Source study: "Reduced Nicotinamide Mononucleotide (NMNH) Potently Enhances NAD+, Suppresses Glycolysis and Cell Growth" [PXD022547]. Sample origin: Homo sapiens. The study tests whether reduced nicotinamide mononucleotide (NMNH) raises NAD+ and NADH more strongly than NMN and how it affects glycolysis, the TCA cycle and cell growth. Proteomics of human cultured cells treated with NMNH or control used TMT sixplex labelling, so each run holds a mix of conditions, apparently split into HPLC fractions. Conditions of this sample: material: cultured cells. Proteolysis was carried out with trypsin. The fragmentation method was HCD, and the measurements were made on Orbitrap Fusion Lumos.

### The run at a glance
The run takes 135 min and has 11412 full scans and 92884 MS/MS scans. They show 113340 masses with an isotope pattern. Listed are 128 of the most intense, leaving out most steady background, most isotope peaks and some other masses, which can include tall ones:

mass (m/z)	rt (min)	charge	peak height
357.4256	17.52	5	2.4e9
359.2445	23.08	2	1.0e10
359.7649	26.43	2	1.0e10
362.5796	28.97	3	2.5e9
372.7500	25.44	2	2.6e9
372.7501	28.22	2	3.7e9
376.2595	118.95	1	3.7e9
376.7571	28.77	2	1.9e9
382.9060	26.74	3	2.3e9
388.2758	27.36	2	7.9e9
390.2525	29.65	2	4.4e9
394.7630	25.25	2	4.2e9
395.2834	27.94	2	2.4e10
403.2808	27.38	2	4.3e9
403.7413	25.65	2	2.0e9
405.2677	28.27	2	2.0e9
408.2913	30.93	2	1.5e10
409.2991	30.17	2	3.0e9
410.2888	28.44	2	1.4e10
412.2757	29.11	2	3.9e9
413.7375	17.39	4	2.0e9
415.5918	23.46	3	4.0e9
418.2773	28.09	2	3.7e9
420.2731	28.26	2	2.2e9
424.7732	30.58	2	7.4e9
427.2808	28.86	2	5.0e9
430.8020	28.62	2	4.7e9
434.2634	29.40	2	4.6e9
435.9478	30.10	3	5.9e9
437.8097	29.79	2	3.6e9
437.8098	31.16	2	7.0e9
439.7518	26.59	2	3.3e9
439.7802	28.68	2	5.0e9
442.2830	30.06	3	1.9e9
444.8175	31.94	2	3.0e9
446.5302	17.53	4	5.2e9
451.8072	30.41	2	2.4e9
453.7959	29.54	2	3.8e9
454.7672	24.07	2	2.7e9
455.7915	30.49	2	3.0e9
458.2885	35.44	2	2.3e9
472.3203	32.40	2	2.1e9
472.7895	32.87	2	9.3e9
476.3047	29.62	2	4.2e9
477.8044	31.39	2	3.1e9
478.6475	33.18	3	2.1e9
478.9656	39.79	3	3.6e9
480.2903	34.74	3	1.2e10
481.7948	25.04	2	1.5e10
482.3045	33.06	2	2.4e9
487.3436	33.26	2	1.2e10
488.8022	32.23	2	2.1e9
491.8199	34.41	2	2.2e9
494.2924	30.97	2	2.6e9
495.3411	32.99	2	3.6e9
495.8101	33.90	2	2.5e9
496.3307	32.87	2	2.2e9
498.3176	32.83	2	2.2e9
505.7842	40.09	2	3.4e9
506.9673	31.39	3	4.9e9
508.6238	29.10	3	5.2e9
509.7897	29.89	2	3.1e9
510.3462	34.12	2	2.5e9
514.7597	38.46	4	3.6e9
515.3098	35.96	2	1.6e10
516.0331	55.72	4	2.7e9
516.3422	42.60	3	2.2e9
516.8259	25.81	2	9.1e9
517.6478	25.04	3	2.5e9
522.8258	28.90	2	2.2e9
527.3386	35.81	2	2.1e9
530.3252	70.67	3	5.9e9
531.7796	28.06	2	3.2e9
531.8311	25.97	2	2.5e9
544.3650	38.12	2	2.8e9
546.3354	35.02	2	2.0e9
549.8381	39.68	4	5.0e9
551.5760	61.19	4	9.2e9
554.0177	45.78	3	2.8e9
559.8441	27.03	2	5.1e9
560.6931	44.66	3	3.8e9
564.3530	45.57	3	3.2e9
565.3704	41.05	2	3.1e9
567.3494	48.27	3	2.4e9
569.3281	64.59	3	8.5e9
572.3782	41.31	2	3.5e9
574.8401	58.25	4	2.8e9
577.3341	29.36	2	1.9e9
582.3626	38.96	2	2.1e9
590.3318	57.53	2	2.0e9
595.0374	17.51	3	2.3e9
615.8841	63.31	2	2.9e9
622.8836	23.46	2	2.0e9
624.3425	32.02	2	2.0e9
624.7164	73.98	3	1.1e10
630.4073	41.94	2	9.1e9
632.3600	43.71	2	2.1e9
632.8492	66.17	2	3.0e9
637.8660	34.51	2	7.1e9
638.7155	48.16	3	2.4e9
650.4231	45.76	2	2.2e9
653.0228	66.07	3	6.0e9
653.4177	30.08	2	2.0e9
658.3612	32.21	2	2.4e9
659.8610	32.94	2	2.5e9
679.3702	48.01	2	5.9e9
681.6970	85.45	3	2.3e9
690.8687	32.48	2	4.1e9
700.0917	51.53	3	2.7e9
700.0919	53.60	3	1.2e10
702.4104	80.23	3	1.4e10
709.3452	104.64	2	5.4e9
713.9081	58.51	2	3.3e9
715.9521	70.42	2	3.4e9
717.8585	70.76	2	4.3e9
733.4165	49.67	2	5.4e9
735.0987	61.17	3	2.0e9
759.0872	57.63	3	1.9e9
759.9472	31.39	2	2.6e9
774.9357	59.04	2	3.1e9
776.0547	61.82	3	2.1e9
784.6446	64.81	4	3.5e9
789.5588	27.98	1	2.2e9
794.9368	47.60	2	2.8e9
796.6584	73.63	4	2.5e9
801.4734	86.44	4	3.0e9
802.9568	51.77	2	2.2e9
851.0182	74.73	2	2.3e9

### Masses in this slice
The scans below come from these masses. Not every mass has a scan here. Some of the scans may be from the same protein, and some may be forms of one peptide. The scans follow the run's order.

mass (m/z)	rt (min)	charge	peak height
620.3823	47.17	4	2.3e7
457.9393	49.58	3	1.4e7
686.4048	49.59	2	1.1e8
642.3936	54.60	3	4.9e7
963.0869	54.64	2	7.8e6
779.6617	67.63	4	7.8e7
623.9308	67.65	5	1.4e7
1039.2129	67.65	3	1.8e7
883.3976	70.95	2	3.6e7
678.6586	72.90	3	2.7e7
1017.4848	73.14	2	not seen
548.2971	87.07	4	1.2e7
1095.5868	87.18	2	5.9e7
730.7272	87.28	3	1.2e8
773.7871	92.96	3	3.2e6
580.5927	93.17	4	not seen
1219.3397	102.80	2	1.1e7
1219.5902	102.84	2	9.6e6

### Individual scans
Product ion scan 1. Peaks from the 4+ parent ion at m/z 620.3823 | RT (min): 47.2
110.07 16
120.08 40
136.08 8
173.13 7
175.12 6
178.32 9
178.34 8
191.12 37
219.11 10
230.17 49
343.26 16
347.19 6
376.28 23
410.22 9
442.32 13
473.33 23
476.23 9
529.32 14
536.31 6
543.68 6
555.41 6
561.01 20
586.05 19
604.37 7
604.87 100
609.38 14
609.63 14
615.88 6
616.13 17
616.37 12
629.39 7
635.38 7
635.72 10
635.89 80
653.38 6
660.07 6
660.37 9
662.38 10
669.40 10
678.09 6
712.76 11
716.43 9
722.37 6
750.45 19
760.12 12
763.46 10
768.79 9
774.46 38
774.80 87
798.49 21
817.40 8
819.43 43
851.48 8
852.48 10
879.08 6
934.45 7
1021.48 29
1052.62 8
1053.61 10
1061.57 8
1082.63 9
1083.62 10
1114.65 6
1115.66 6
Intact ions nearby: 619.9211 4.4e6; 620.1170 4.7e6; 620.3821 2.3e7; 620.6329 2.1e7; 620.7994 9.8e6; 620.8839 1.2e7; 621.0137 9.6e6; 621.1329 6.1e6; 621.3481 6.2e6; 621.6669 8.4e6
Ions assigned: 604.87 (y(6)++) | 635.89 (b(7)++) | 230.17 (cleaved tag) | 473.33 (y(2)) | 376.28 (y(1)) | 798.49 (b(5)) | 561.01 (y(8)+++) | 616.13 (parent-NH3++++) | 343.26 (b(1)) | 442.32 (b(2)) | 616.37 (parent-NH3++++ isotope) | 712.76 (y(12)+++) | 669.40 (b(11)+++) | 662.38 (y(7)++) | 635.72 (b(10)+++) | 136.08 (Imm-Y) | 851.48 (y(5)) | 615.88 (parent-H2O++++) | 555.41 (b(3)) | 653.38 (y(7)-H2O++)
Top candidate: [+229.1629]-LVIQDK[+229.1629]N[+0.9840]K[+229.1629]YNTPK[+229.1629], 0.99
Protein: Large ribosomal subunit protein uL18 (RPL5, P46777)

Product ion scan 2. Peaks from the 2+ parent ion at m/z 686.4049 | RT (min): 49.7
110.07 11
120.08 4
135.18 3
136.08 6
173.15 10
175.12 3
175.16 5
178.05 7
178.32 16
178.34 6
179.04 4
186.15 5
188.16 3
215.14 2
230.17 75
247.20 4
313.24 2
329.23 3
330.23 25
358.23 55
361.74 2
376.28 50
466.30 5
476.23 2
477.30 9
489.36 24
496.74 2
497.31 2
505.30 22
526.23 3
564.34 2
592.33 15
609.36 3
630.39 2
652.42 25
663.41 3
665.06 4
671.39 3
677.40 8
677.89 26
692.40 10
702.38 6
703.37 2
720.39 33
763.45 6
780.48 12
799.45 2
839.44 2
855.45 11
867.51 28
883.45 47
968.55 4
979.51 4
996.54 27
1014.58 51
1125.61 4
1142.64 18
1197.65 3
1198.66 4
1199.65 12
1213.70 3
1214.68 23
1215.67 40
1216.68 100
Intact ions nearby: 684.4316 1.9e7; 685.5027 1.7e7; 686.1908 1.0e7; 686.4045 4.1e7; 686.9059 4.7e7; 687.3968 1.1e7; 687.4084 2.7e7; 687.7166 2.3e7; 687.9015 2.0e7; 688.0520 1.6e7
Ions assigned: 230.17 (cleaved tag) | 358.23 (b(1)) | 1014.58 (y(6)) | 376.28 (y(1)) | 883.45 (b(5)) | 720.39 (b(4)) | 867.51 (y(5)) | 996.54 (b(6)) | 677.89 (parent-NH3++) | 330.23 (a(1)) | 652.42 (y(3)) | 489.36 (y(2)) | 505.30 (b(2)) | 592.33 (b(3)) | 780.48 (y(4)) | 855.45 (a(5)) | 692.40 (a(4)) | 477.30 (a(2)) | 677.40 (parent-H2O++) | 136.08 (Imm-Y) | 702.38 (b(4)-H2O) | 763.45 (y(4)-NH3) | 120.08 (Imm-F) | 979.51 (b(6)-NH3) | 526.23 (int(FSQY)) | 703.37 (b(4)-NH3) | 564.34 (a(3))
Top candidate: [+229.1629]-QFSQYIK[+229.1629], 0.99
Protein: Large ribosomal subunit protein uL18 (RPL5, P46777)

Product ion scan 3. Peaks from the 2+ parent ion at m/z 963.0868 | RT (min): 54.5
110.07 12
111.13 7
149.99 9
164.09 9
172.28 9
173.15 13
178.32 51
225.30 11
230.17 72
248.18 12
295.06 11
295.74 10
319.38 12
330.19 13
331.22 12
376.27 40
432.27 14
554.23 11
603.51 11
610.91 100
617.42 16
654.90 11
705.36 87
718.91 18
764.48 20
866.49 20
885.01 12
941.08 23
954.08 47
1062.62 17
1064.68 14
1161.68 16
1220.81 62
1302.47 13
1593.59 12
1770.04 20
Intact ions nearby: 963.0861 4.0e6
Ions assigned: 610.91 (y(7)++) | 705.36 (b(5)) | 230.17 (cleaved tag) | 1220.81 (y(7)) | 954.08 (parent-H2O++) | 376.27 (y(1)) | 764.48 (y(5)) | 718.91 (b(10)++) | 1062.62 (b(6)) | 1161.68 (b(7)) | 617.42 (y(4)) | 432.27 (b(2)) | 331.22 (b(1))
Top candidate: [+229.1629]-TTTGN[+0.9840]K[+229.1629]VFGALK[+229.1629], 0.99
Protein: Large ribosomal subunit protein uL18 (RPL5, P46777)

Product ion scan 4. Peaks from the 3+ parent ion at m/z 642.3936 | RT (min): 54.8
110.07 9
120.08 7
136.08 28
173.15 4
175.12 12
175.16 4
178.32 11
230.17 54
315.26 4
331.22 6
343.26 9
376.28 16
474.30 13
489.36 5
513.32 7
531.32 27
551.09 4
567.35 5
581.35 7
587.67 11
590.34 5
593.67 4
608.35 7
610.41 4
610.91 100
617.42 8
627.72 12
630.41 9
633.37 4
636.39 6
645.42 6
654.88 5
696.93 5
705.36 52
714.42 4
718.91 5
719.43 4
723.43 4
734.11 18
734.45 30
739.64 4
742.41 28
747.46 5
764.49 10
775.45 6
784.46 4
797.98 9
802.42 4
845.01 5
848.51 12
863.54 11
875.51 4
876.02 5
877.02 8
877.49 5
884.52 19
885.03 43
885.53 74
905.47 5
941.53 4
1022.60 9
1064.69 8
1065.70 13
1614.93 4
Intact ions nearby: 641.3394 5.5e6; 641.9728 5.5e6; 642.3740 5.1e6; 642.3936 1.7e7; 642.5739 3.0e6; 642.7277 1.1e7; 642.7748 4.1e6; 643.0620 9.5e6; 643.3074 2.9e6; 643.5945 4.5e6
The same neutral mass as scan 3, in a different charge state and at about the same time. Shared peaks include that scan's b(1), b(5), b(10)++, y(1), y(4), y(5) and y(7)++.
Ions assigned: 610.91 (y(7)++) | 230.17 (cleaved tag) | 705.36 (b(5)) | 376.28 (y(1)) | 764.49 (y(5)) | 797.98 (y(11)++) | 617.42 (y(4)) | 581.35 (b(7)++) | 120.08 (Imm-F) | 636.39 (parent-H2O+++) | 331.22 (b(1)) | 775.45 (b(11)++) | 718.91 (b(10)++) | 696.93 (y(9)++) | 590.34 (b(4)) | 654.88 (b(8)++) | 489.36 (y(2)) | 747.46 (y(10)++) | 719.43 (int(N[+0.9840]K[+229.1629]VF))
Top candidate: [+229.1629]-TTTGN[+0.9840]K[+229.1629]VFGALK[+229.1629], 0.99
Protein: Large ribosomal subunit protein uL18 (RPL5, P46777)

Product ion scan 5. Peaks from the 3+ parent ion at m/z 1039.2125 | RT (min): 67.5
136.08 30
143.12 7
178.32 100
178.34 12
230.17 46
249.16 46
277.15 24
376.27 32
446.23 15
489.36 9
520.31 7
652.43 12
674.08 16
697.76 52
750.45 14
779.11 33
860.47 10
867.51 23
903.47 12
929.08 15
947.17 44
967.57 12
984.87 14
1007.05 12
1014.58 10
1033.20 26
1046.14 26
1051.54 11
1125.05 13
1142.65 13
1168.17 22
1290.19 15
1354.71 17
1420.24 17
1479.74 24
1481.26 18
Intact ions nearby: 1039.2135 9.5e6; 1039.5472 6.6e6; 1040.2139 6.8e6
Compared with scan 2, this peptide measures about 1743.82 Da heavier. Recurring here: scan 2's y(1), y(2), y(3), y(5) and y(6).
Ions assigned: 230.17 (cleaved tag) | 249.16 (a(2)) | 947.17 (y(17)+++) | 376.27 (y(1)) | 136.08 (Imm-Y) | 1033.20 (parent-H2O+++) | 1046.14 (y(11)++) | 277.15 (b(2)) | 867.51 (y(5)) | 1168.17 (y(13)++) | 1420.24 (y(17)++) | 1354.71 (y(16)++) | 1290.19 (y(15)++) | 929.08 (y(9)++) | 750.45 (y(8)++) | 1125.05 (b(14)++) | 1142.65 (y(7)) | 652.43 (y(3)) | 1051.54 (b(13)++) | 1014.58 (y(6)) | 489.36 (y(2))
Top candidate: YLMEEDEDAYK[+229.1629]K[+229.1629]QFSQYIK[+229.1629], 0.99
Protein: Large ribosomal subunit protein uL18 (RPL5, P46777)

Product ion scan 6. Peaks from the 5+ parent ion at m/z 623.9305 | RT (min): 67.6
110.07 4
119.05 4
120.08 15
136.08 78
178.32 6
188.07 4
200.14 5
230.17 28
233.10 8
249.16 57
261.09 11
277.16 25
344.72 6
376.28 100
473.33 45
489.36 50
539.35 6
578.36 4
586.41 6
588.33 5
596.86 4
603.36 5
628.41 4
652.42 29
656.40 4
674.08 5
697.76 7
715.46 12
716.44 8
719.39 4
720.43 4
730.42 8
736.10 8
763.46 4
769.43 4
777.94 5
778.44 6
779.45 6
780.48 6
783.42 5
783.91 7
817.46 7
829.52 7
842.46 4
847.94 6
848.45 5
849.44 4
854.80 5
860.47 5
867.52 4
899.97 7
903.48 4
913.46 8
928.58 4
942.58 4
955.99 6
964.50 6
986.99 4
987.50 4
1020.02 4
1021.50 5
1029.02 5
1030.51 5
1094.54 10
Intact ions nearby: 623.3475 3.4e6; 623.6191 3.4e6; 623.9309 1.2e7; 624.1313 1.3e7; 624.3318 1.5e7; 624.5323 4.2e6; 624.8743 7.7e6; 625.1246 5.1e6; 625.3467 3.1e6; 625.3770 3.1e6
Same neutral mass as scan 5, at another charge and at about the same time. Shared peaks include scan 5's b(2), y(1), y(2), y(3) and y(5).
Ions assigned: 376.28 (y(1)) | 136.08 (Imm-Y) | 249.16 (a(2)) | 489.36 (y(2)) | 652.42 (y(3)) | 230.17 (cleaved tag) | 277.16 (b(2)) | 120.08 (Imm-F) | 261.09 (int(ME)) | 233.10 (int(ME-CO)) | 736.10 (y(12)+++) | 817.46 (y(14)+++) | 697.76 (y(11)+++) | 780.48 (y(4)) | 860.47 (y(15)+++) | 674.08 (y(10)+++) | 720.43 (int(K[+229.1629]QFS)) | 763.46 (y(4)-NH3) | 987.50 (b(12)++) | 867.52 (y(5)) | 903.48 (y(16)+++)
Top candidate: YLMEEDEDAYK[+229.1629]K[+229.1629]QFSQYIK[+229.1629], 0.99
Protein: Large ribosomal subunit protein uL18 (RPL5, P46777)

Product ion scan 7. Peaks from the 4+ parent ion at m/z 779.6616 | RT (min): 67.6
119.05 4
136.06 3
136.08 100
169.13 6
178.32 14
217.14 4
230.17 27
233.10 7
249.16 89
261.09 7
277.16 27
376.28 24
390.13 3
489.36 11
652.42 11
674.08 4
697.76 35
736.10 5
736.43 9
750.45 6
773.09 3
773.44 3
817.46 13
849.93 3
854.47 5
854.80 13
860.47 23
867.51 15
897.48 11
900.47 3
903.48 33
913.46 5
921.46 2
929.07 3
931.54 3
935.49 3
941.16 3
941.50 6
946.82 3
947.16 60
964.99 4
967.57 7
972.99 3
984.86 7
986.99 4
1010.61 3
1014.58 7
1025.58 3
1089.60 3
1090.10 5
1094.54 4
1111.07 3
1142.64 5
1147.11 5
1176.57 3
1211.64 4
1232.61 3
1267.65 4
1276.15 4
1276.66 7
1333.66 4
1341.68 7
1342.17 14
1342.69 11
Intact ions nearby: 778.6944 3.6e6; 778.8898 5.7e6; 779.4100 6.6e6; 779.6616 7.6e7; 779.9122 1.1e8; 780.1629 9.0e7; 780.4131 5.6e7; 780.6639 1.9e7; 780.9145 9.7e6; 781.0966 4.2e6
The same neutral mass as scan 6, at another charge and at about the same time. Shared peaks include that scan's y(3), y(5), y(10)+++, y(11)+++, y(12)+++, y(14)+++, y(15)+++ and y(16)+++.
Ions assigned: 136.08 (Imm-Y) | 249.16 (a(2)) | 947.16 (y(17)+++) | 697.76 (y(11)+++) | 903.48 (y(16)+++) | 230.17 (cleaved tag) | 277.16 (b(2)) | 376.28 (y(1)) | 860.47 (y(15)+++) | 867.51 (y(5)) | 817.46 (y(14)+++) | 489.36 (y(2)) | 652.42 (y(3)) | 736.43 (y(12)+++ isotope) | 261.09 (int(ME)) | 1014.58 (y(6)) | 984.86 (y(18)+++) | 233.10 (int(ME-CO)) | 750.45 (y(8)++) | 736.10 (y(12)+++) | 1142.64 (y(7)) | 674.08 (y(10)+++) | 1232.61 (b(16)++) | 929.07 (y(9)++) | 1010.61 (y(10)++) | 390.13 (int(MEE))
Top candidate: YLMEEDEDAYK[+229.1629]K[+229.1629]QFSQYIK[+229.1629], 0.99
Protein: Large ribosomal subunit protein uL18 (RPL5, P46777)

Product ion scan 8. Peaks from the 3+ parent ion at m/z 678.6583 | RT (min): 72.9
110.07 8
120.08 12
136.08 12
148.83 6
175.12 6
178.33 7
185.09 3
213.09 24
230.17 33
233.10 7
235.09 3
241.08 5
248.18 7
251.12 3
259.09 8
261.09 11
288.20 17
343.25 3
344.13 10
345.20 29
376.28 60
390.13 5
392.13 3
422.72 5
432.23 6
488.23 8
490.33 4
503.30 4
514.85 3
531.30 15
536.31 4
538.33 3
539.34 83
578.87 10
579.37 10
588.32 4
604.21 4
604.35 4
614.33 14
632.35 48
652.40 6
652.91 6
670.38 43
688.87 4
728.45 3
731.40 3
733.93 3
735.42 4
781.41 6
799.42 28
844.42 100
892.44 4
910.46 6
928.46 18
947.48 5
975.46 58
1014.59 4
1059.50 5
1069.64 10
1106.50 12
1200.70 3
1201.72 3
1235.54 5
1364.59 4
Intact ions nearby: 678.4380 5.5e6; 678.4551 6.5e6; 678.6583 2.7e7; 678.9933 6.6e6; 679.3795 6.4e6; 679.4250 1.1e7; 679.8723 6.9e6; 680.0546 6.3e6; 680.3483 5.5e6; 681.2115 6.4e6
Ions assigned: 844.42 (b(6)) | 539.34 (y(2)) | 376.28 (y(1)) | 975.46 (b(7)) | 632.35 (b(4)) | 670.38 (y(3)) | 230.17 (cleaved tag) | 345.20 (b(1)) | 799.42 (y(4)) | 213.09 (int(PD)) | 928.46 (y(5)) | 531.30 (b(3)) | 614.33 (b(4)-H2O) | 1106.50 (b(8)) | 136.08 (Imm-Y) | 261.09 (int(ME)) | 344.13 (int(PDM)) | 259.09 (int(EE)) | 233.10 (int(ME-CO)) | 910.46 (y(5)-H2O) | 432.23 (b(2)) | 781.41 (y(4)-H2O) | 241.08 (int(EE-H2O)) | 1059.50 (y(6)) | 390.13 (int(MEE)) | 1235.54 (b(9)) | 604.35 (a(4)) | 503.30 (a(3)) | 604.21 (int(PDMME)) | 1364.59 (b(10)) | 185.09 (int(PD-CO)) | 392.13 (int(MME))
Top candidate: [+229.1629]-N[+0.9840]SVTPDMMEEMYK[+229.1629], 0.99
Protein: Large ribosomal subunit protein uL18 (RPL5, P46777)

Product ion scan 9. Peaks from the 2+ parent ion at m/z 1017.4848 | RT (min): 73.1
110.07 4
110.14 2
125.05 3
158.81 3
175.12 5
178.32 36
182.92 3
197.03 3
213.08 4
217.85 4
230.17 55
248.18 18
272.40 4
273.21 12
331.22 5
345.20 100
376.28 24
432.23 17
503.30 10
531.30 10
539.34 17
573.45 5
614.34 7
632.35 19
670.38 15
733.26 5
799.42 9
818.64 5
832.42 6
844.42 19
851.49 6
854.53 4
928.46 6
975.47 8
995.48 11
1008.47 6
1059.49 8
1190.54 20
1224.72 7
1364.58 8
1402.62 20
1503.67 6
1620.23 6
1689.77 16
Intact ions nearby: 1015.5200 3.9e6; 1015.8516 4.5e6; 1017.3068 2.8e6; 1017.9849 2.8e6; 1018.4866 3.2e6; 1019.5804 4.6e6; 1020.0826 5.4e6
The same neutral mass as scan 8, at another charge and at about the same time. Recurring here: that scan's b(6), b(7), b(10), y(1), y(2), y(3), y(4) and y(5).
Ions assigned: 345.20 (b(1)) | 230.17 (cleaved tag) | 376.28 (y(1)) | 1402.62 (y(9)) | 1190.54 (y(7)) | 632.35 (b(4)) | 844.42 (b(6)) | 539.34 (y(2)) | 432.23 (b(2)) | 1689.77 (y(12)) | 670.38 (y(3)) | 531.30 (b(3)) | 503.30 (a(3)) | 799.42 (y(4)) | 975.47 (b(7)) | 1364.58 (b(10)) | 614.34 (b(4)-H2O) | 928.46 (y(5)) | 1503.67 (y(10)) | 1008.47 (parent-H2O++)
Top candidate: [+229.1629]-N[+0.9840]SVTPDMMEEMYK[+229.1629], 0.99
Protein: Large ribosomal subunit protein uL18 (RPL5, P46777)

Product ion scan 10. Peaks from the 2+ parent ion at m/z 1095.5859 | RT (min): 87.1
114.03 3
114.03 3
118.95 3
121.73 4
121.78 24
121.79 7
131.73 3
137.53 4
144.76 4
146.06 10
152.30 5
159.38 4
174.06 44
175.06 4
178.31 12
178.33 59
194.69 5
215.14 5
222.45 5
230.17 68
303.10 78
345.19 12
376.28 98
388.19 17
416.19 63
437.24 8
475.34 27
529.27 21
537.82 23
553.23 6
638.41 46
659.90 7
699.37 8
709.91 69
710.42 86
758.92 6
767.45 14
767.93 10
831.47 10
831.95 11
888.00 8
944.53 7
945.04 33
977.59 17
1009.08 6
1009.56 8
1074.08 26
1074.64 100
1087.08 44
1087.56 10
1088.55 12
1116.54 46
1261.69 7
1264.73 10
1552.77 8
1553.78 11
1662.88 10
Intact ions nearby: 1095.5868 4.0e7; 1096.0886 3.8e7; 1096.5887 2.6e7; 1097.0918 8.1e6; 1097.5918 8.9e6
Ions assigned: 1074.64 (y(7)) | 376.28 (y(1)) | 710.42 (y(10)++ isotope) | 303.10 (b(2)) | 709.91 (y(10)++) | 230.17 (cleaved tag) | 416.19 (b(3)) | 1116.54 (b(9)) | 638.41 (y(3)) | 174.06 (b(1)) | 1087.08 (parent-NH3++) | 475.34 (y(2)) | 529.27 (b(4)) | 977.59 (y(6)) | 388.19 (a(3)) | 767.45 (y(4)) | 1088.55 (a(9)) | 345.19 (int(TSR)) | 1553.78 (b(13) isotope) | 146.06 (a(1)) | 699.37 (int(PPLEYV)) | 1552.77 (b(13)) | 437.24 (int(PPLE)) | 888.00 (y(13)++) | 944.53 (y(14)++) | 758.92 (y(11)-NH3++)
Top candidate: [+42.0106]-MELIQDTSRPPLEYVK[+229.1629], 0.99
Protein: Sulfotransferase 1A3 (SULT1A3, P0DMM9) (or a close relative)

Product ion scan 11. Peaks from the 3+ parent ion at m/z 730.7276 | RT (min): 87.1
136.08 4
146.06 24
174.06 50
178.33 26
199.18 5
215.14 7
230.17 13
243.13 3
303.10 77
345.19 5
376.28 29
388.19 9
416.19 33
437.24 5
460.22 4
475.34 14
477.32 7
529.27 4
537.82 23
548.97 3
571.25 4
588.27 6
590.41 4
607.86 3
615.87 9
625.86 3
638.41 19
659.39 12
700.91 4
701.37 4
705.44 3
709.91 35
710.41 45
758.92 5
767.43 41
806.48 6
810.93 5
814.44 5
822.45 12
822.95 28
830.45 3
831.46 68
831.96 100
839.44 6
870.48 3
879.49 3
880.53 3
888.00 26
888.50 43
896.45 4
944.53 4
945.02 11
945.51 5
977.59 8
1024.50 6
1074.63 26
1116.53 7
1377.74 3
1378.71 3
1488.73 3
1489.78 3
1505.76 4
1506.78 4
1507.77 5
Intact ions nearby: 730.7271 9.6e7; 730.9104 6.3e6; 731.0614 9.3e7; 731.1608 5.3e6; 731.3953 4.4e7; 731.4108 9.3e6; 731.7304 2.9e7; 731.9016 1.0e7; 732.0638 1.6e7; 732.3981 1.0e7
The same neutral mass as scan 10, in a different charge state and at about the same time. The peaks in common include scan 10's b(9), y(1), y(2), y(3), y(6), y(7), y(10)++ and y(13)++.
Ions assigned: 831.96 (y(12)++ isotope) | 303.10 (b(2)) | 831.46 (y(12)++) | 174.06 (b(1)) | 710.41 (y(10)++ isotope) | 888.50 (y(13)++ isotope) | 767.43 (y(11)++) | 709.91 (y(10)++) | 416.19 (b(3)) | 376.28 (y(1)) | 822.95 (y(12)-NH3++) | 1074.63 (y(7)) | 888.00 (y(13)++) | 146.06 (a(1)) | 537.82 (y(7)++) | 638.41 (y(3)) | 475.34 (y(2)) | 230.17 (cleaved tag) | 659.39 (y(9)++) | 822.45 (y(12)-H2O++) | 388.19 (a(3)) | 615.87 (y(8)++) | 977.59 (y(6)) | 215.14 (int(EL-CO)) | 1116.53 (b(9)) | 345.19 (int(TSR)) | 437.24 (int(PPLE)) | 758.92 (y(11)-NH3++) | 700.91 (y(10)-H2O++) | 136.08 (Imm-Y) | 529.27 (b(4)) | 460.22 (int(DTSR)) | 879.49 (y(13)-NH3++) | 880.53 (y(5)) | 243.13 (int(EL))
Top candidate: [+42.0106]-MELIQDTSRPPLEYVK[+229.1629], 0.99
Protein: Sulfotransferase 1A3 (SULT1A3, P0DMM9) (or a close relative)

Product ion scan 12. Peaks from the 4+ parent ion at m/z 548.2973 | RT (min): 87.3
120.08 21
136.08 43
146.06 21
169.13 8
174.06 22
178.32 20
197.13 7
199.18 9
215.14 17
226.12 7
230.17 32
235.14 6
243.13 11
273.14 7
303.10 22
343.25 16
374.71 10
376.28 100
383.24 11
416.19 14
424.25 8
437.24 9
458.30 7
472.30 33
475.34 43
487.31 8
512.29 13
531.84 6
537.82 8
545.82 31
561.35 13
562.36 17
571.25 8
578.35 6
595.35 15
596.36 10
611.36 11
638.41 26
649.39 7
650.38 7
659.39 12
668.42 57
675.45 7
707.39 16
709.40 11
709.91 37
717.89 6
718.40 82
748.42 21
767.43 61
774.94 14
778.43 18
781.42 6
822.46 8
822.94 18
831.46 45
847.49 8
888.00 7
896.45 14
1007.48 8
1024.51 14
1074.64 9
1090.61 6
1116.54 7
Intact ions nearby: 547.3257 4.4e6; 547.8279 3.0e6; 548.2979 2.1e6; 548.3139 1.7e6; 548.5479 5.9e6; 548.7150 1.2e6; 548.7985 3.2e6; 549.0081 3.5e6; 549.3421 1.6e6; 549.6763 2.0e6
Same neutral mass as scan 11, at another charge and at about the same time. The peaks in common include scan 11's y(3), y(7), y(7)++, y(9)++, y(10)++, y(11)++, y(12)++ and y(13)++.
Ions assigned: 376.28 (y(1)) | 767.43 (y(11)++) | 831.46 (y(12)++) | 136.08 (Imm-Y) | 475.34 (y(2)) | 709.91 (y(10)++) | 230.17 (cleaved tag) | 638.41 (y(3)) | 303.10 (b(2)) | 174.06 (b(1)) | 146.06 (a(1)) | 822.94 (y(12)-NH3++) | 215.14 (int(EL-CO)) | 416.19 (b(3)) | 659.39 (y(9)++) | 243.13 (int(EL)) | 437.24 (int(PPLE)) | 1074.64 (y(7)) | 537.82 (y(7)++) | 822.46 (y(12)-H2O++) | 1116.54 (b(9)) | 650.38 (y(9)-H2O++) | 888.00 (y(13)++)
Top candidate: [+42.0106]-MELIQDTSRPPLEYVK[+229.1629], 0.99
Protein: Sulfotransferase 1A3 (SULT1A3, P0DMM9) (or a close relative)
Probably co-isolated: [+229.1629]-EVQK[+229.1629]FTEDLVGSVVHVLSHR (5+, m/z 548.31): 512.29 (y(4)) | 611.36 (y(5)) | 748.42 (y(6)) | 847.49 (y(7)) | 1090.61 (y(10))

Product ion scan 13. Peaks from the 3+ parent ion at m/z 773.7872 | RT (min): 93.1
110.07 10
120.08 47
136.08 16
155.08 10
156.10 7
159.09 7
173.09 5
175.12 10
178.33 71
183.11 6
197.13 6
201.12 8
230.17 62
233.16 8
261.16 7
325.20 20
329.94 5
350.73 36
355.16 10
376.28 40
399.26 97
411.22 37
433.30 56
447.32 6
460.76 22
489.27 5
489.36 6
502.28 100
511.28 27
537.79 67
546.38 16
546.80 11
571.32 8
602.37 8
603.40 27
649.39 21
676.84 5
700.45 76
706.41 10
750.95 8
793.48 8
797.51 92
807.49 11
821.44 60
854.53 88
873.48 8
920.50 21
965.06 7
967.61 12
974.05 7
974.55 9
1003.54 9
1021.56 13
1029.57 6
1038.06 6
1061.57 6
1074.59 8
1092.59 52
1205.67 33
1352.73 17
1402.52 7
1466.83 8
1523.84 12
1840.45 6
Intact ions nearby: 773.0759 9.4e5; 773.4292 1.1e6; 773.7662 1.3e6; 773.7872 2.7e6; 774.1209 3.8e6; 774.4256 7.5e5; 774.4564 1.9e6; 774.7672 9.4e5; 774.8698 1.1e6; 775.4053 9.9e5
Ions assigned: 399.26 (y(6)++) | 797.51 (y(6)) | 854.53 (y(7)) | 700.45 (y(5)) | 230.17 (cleaved tag) | 821.44 (b(6)) | 433.30 (y(2)) | 1092.59 (b(9)) | 120.08 (Imm-F) | 376.28 (y(1)) | 350.73 (y(5)++) | 1205.67 (b(10)) | 603.40 (y(4)) | 920.50 (b(7)) | 649.39 (b(4)) | 546.38 (y(3)) | 1021.56 (b(8)) | 967.61 (y(8)) | 706.41 (b(5)) | 155.08 (int(GP)) | 1003.54 (b(8)-H2O) | 201.12 (int(VT)) | 233.16 (int(LF-CO)) | 261.16 (int(LF)) | 183.11 (int(VT-H2O)) | 173.09 (int(TA))
Top candidate: [+229.1629]-PPPQGDVTALFLGPPGLGK[+229.1629], 0.99
Protein: Immunity-related GTPase family Q protein (IRGQ, Q8WZA9)

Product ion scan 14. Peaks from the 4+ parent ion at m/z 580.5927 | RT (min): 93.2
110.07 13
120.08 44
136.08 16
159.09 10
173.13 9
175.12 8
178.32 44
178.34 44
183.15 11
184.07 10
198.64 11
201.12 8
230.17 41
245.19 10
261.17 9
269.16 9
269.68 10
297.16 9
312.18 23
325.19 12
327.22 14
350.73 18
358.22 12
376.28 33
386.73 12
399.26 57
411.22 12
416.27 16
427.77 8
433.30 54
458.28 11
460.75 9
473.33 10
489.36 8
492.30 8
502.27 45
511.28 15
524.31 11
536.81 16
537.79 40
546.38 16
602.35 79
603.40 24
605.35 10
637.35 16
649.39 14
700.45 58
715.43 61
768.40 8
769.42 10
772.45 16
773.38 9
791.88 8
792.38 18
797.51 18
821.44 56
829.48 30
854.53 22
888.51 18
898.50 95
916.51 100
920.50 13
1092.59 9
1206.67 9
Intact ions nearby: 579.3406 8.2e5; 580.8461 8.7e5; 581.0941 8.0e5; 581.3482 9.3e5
Same neutral mass as scan 13, at another charge and at about the same time. Recurring here: that scan's y(2), y(3), y(4), y(5), y(5)++, y(6), y(6)++ and y(7).
Ions assigned: 700.45 (y(5)) | 399.26 (y(6)++) | 821.44 (b(6)) | 433.30 (y(2)) | 120.08 (Imm-F) | 230.17 (cleaved tag) | 376.28 (y(1)) | 603.40 (y(4)) | 854.53 (y(7)) | 797.51 (y(6)) | 350.73 (y(5)++) | 416.27 (y(2)-NH3) | 546.38 (y(3)) | 649.39 (b(4)) | 327.22 (b(1)) | 920.50 (b(7)) | 1092.59 (b(9)) | 427.77 (y(7)++)
Top candidate: [+229.1629]-PPPQGDVTALFLGPPGLGK[+229.1629], 0.99
Protein: Immunity-related GTPase family Q protein (IRGQ, Q8WZA9)

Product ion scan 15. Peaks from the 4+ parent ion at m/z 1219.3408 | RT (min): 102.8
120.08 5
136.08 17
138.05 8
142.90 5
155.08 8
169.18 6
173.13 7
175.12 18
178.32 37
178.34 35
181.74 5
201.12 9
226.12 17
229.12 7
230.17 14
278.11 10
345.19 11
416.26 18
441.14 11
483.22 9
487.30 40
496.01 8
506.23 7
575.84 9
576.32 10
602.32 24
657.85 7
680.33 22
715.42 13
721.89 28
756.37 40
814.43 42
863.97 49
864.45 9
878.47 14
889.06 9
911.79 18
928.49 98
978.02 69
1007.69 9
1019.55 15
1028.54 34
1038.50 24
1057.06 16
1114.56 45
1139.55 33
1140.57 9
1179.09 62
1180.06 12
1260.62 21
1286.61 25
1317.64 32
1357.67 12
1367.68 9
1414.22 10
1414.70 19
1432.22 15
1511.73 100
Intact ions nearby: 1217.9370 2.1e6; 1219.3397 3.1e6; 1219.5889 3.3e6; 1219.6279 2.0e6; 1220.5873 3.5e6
Ions assigned: 1511.73 (y(14)) | 928.49 (b(12)++) | 978.02 (b(13)++) | 1179.09 (b(17)++) | 863.97 (b(11)++) | 1114.56 (b(16)++) | 814.43 (b(10)++) | 487.30 (y(5)) | 756.37 (y(14)++) | 1028.54 (b(14)++) | 1139.55 (y(10)) | 1317.64 (b(19)++) | 721.89 (b(8)++) | 1286.61 (y(11)) | 1038.50 (y(9)) | 602.32 (y(6)) | 680.33 (b(4)) | 1260.62 (b(18)++) | 1414.70 (y(13)) | 416.26 (y(4)) | 175.12 (y(1)) | 226.12 (int(QP)) | 136.08 (Imm-Y) | 1057.06 (b(15)++) | 1019.55 (b(14)-H2O++) | 230.17 (cleaved tag) | 878.47 (y(8)) | 715.42 (y(7)) | 1357.67 (y(12)) | 278.11 (int(YN)) | 575.84 (b(6)++) | 201.12 (int(VT)) | 155.08 (int(PG)) | 229.12 (int(VE)) | 173.13 (int(VT-CO)) | 120.08 (Imm-F)
Top candidate: [+229.1629]-FGMDK[+229.1629]IYEGQVEVTGDEYNVESIDGQPGAFTC[+57.0215]YLDAGLAR isolated at M+1, 0.98
Protein: Large ribosomal subunit protein uL18 (RPL5, P46777)

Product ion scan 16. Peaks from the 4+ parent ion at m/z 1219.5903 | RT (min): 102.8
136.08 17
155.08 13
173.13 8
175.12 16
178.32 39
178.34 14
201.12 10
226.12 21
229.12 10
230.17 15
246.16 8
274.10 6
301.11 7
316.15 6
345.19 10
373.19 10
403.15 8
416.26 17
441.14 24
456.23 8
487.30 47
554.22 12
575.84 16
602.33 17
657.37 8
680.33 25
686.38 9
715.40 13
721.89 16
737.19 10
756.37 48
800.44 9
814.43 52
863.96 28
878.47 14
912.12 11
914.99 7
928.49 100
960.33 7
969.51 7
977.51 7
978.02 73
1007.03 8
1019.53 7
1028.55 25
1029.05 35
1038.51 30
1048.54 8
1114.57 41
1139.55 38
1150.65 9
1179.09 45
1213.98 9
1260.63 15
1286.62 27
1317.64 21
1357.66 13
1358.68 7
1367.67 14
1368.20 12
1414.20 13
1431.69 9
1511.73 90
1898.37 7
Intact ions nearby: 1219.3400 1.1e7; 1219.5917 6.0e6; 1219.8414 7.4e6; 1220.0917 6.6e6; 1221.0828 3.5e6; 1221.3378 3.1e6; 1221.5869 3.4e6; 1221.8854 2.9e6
Ions assigned: 928.49 (b(12)++) | 1511.73 (y(14)) | 978.02 (b(13)++) | 814.43 (b(10)++) | 756.37 (y(14)++) | 487.30 (y(5)) | 1179.09 (b(17)++) | 1114.57 (b(16)++) | 1139.55 (y(10)) | 1029.05 (b(14)++ isotope) | 1038.51 (y(9)) | 863.96 (b(11)++) | 1286.62 (y(11)) | 680.33 (b(4)) | 1028.55 (b(14)++) | 226.12 (int(QP)) | 1317.64 (b(19)++) | 602.33 (y(6)) | 136.08 (Imm-Y) | 416.26 (y(4)) | 175.12 (y(1)) | 721.89 (b(8)++) | 575.84 (b(6)++) | 230.17 (cleaved tag) | 1260.63 (b(18)++) | 878.47 (y(8)) | 715.40 (y(7)) | 155.08 (int(PG)) | 1357.66 (y(12)) | 201.12 (int(VT)) | 373.19 (int(PGAF)) | 229.12 (int(VE)) | 1431.69 (b(21)++) | 173.13 (int(VT-CO)) | 1048.54 (b(15)-NH3++) | 403.15 (int(TGDE)) | 246.16 (y(2)) | 657.37 (b(7)++) | 969.51 (b(13)-NH3++) | 1358.68 (b(20)-NH3++) | 1019.53 (b(14)-H2O++) | 301.11 (int(DGQ)) | 274.10 (int(TGD)) | 316.15 (int(VES))
Top candidate: [+229.1629]-FGMDK[+229.1629]IYEGQVEVTGDEYNVESIDGQPGAFTC[+57.0215]YLDAGLAR isolated at M+2, 0.98
Protein: Large ribosomal subunit protein uL18 (RPL5, P46777)

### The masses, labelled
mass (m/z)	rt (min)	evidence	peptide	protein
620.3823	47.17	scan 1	[+229.1629]-LVIQDK[+229.1629]N[+0.9840]K[+229.1629]YNTPK[+229.1629]	RPL5
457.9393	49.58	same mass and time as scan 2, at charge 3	[+229.1629]-QFSQYIK[+229.1629]	RPL5
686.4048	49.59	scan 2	[+229.1629]-QFSQYIK[+229.1629]	RPL5
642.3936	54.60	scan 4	[+229.1629]-TTTGN[+0.9840]K[+229.1629]VFGALK[+229.1629]	RPL5
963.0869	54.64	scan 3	[+229.1629]-TTTGN[+0.9840]K[+229.1629]VFGALK[+229.1629]	RPL5
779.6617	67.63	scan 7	YLMEEDEDAYK[+229.1629]K[+229.1629]QFSQYIK[+229.1629]	RPL5
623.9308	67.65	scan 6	YLMEEDEDAYK[+229.1629]K[+229.1629]QFSQYIK[+229.1629]	RPL5
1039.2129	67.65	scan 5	YLMEEDEDAYK[+229.1629]K[+229.1629]QFSQYIK[+229.1629]	RPL5
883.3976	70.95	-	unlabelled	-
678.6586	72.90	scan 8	[+229.1629]-N[+0.9840]SVTPDMMEEMYK[+229.1629]	RPL5
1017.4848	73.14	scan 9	[+229.1629]-N[+0.9840]SVTPDMMEEMYK[+229.1629]	RPL5
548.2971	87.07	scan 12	[+42.0106]-MELIQDTSRPPLEYVK[+229.1629]	SULT1A3 (or a close relative)
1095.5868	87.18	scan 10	[+42.0106]-MELIQDTSRPPLEYVK[+229.1629]	SULT1A3 (or a close relative)
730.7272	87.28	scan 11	[+42.0106]-MELIQDTSRPPLEYVK[+229.1629]	SULT1A3 (or a close relative)
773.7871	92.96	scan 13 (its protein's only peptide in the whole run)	[+229.1629]-PPPQGDVTALFLGPPGLGK[+229.1629]	IRGQ (rests on one peptide)
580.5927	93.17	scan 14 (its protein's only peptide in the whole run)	[+229.1629]-PPPQGDVTALFLGPPGLGK[+229.1629]	IRGQ (rests on one peptide)
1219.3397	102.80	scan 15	[+229.1629]-FGMDK[+229.1629]IYEGQVEVTGDEYNVESIDGQPGAFTC[+57.0215]YLDAGLAR isolated at M+1	RPL5
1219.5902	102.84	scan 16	[+229.1629]-FGMDK[+229.1629]IYEGQVEVTGDEYNVESIDGQPGAFTC[+57.0215]YLDAGLAR isolated at M+2	RPL5

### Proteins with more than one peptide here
- Scans 1, 2, 3, 4, 5, 6, 7, 8, 9, 15 and 16: 6 peptides of Large ribosomal subunit protein uL18 (RPL5, P46777). These scans cover residues 36-48, 113-164 and 210-241 of its 297 residues.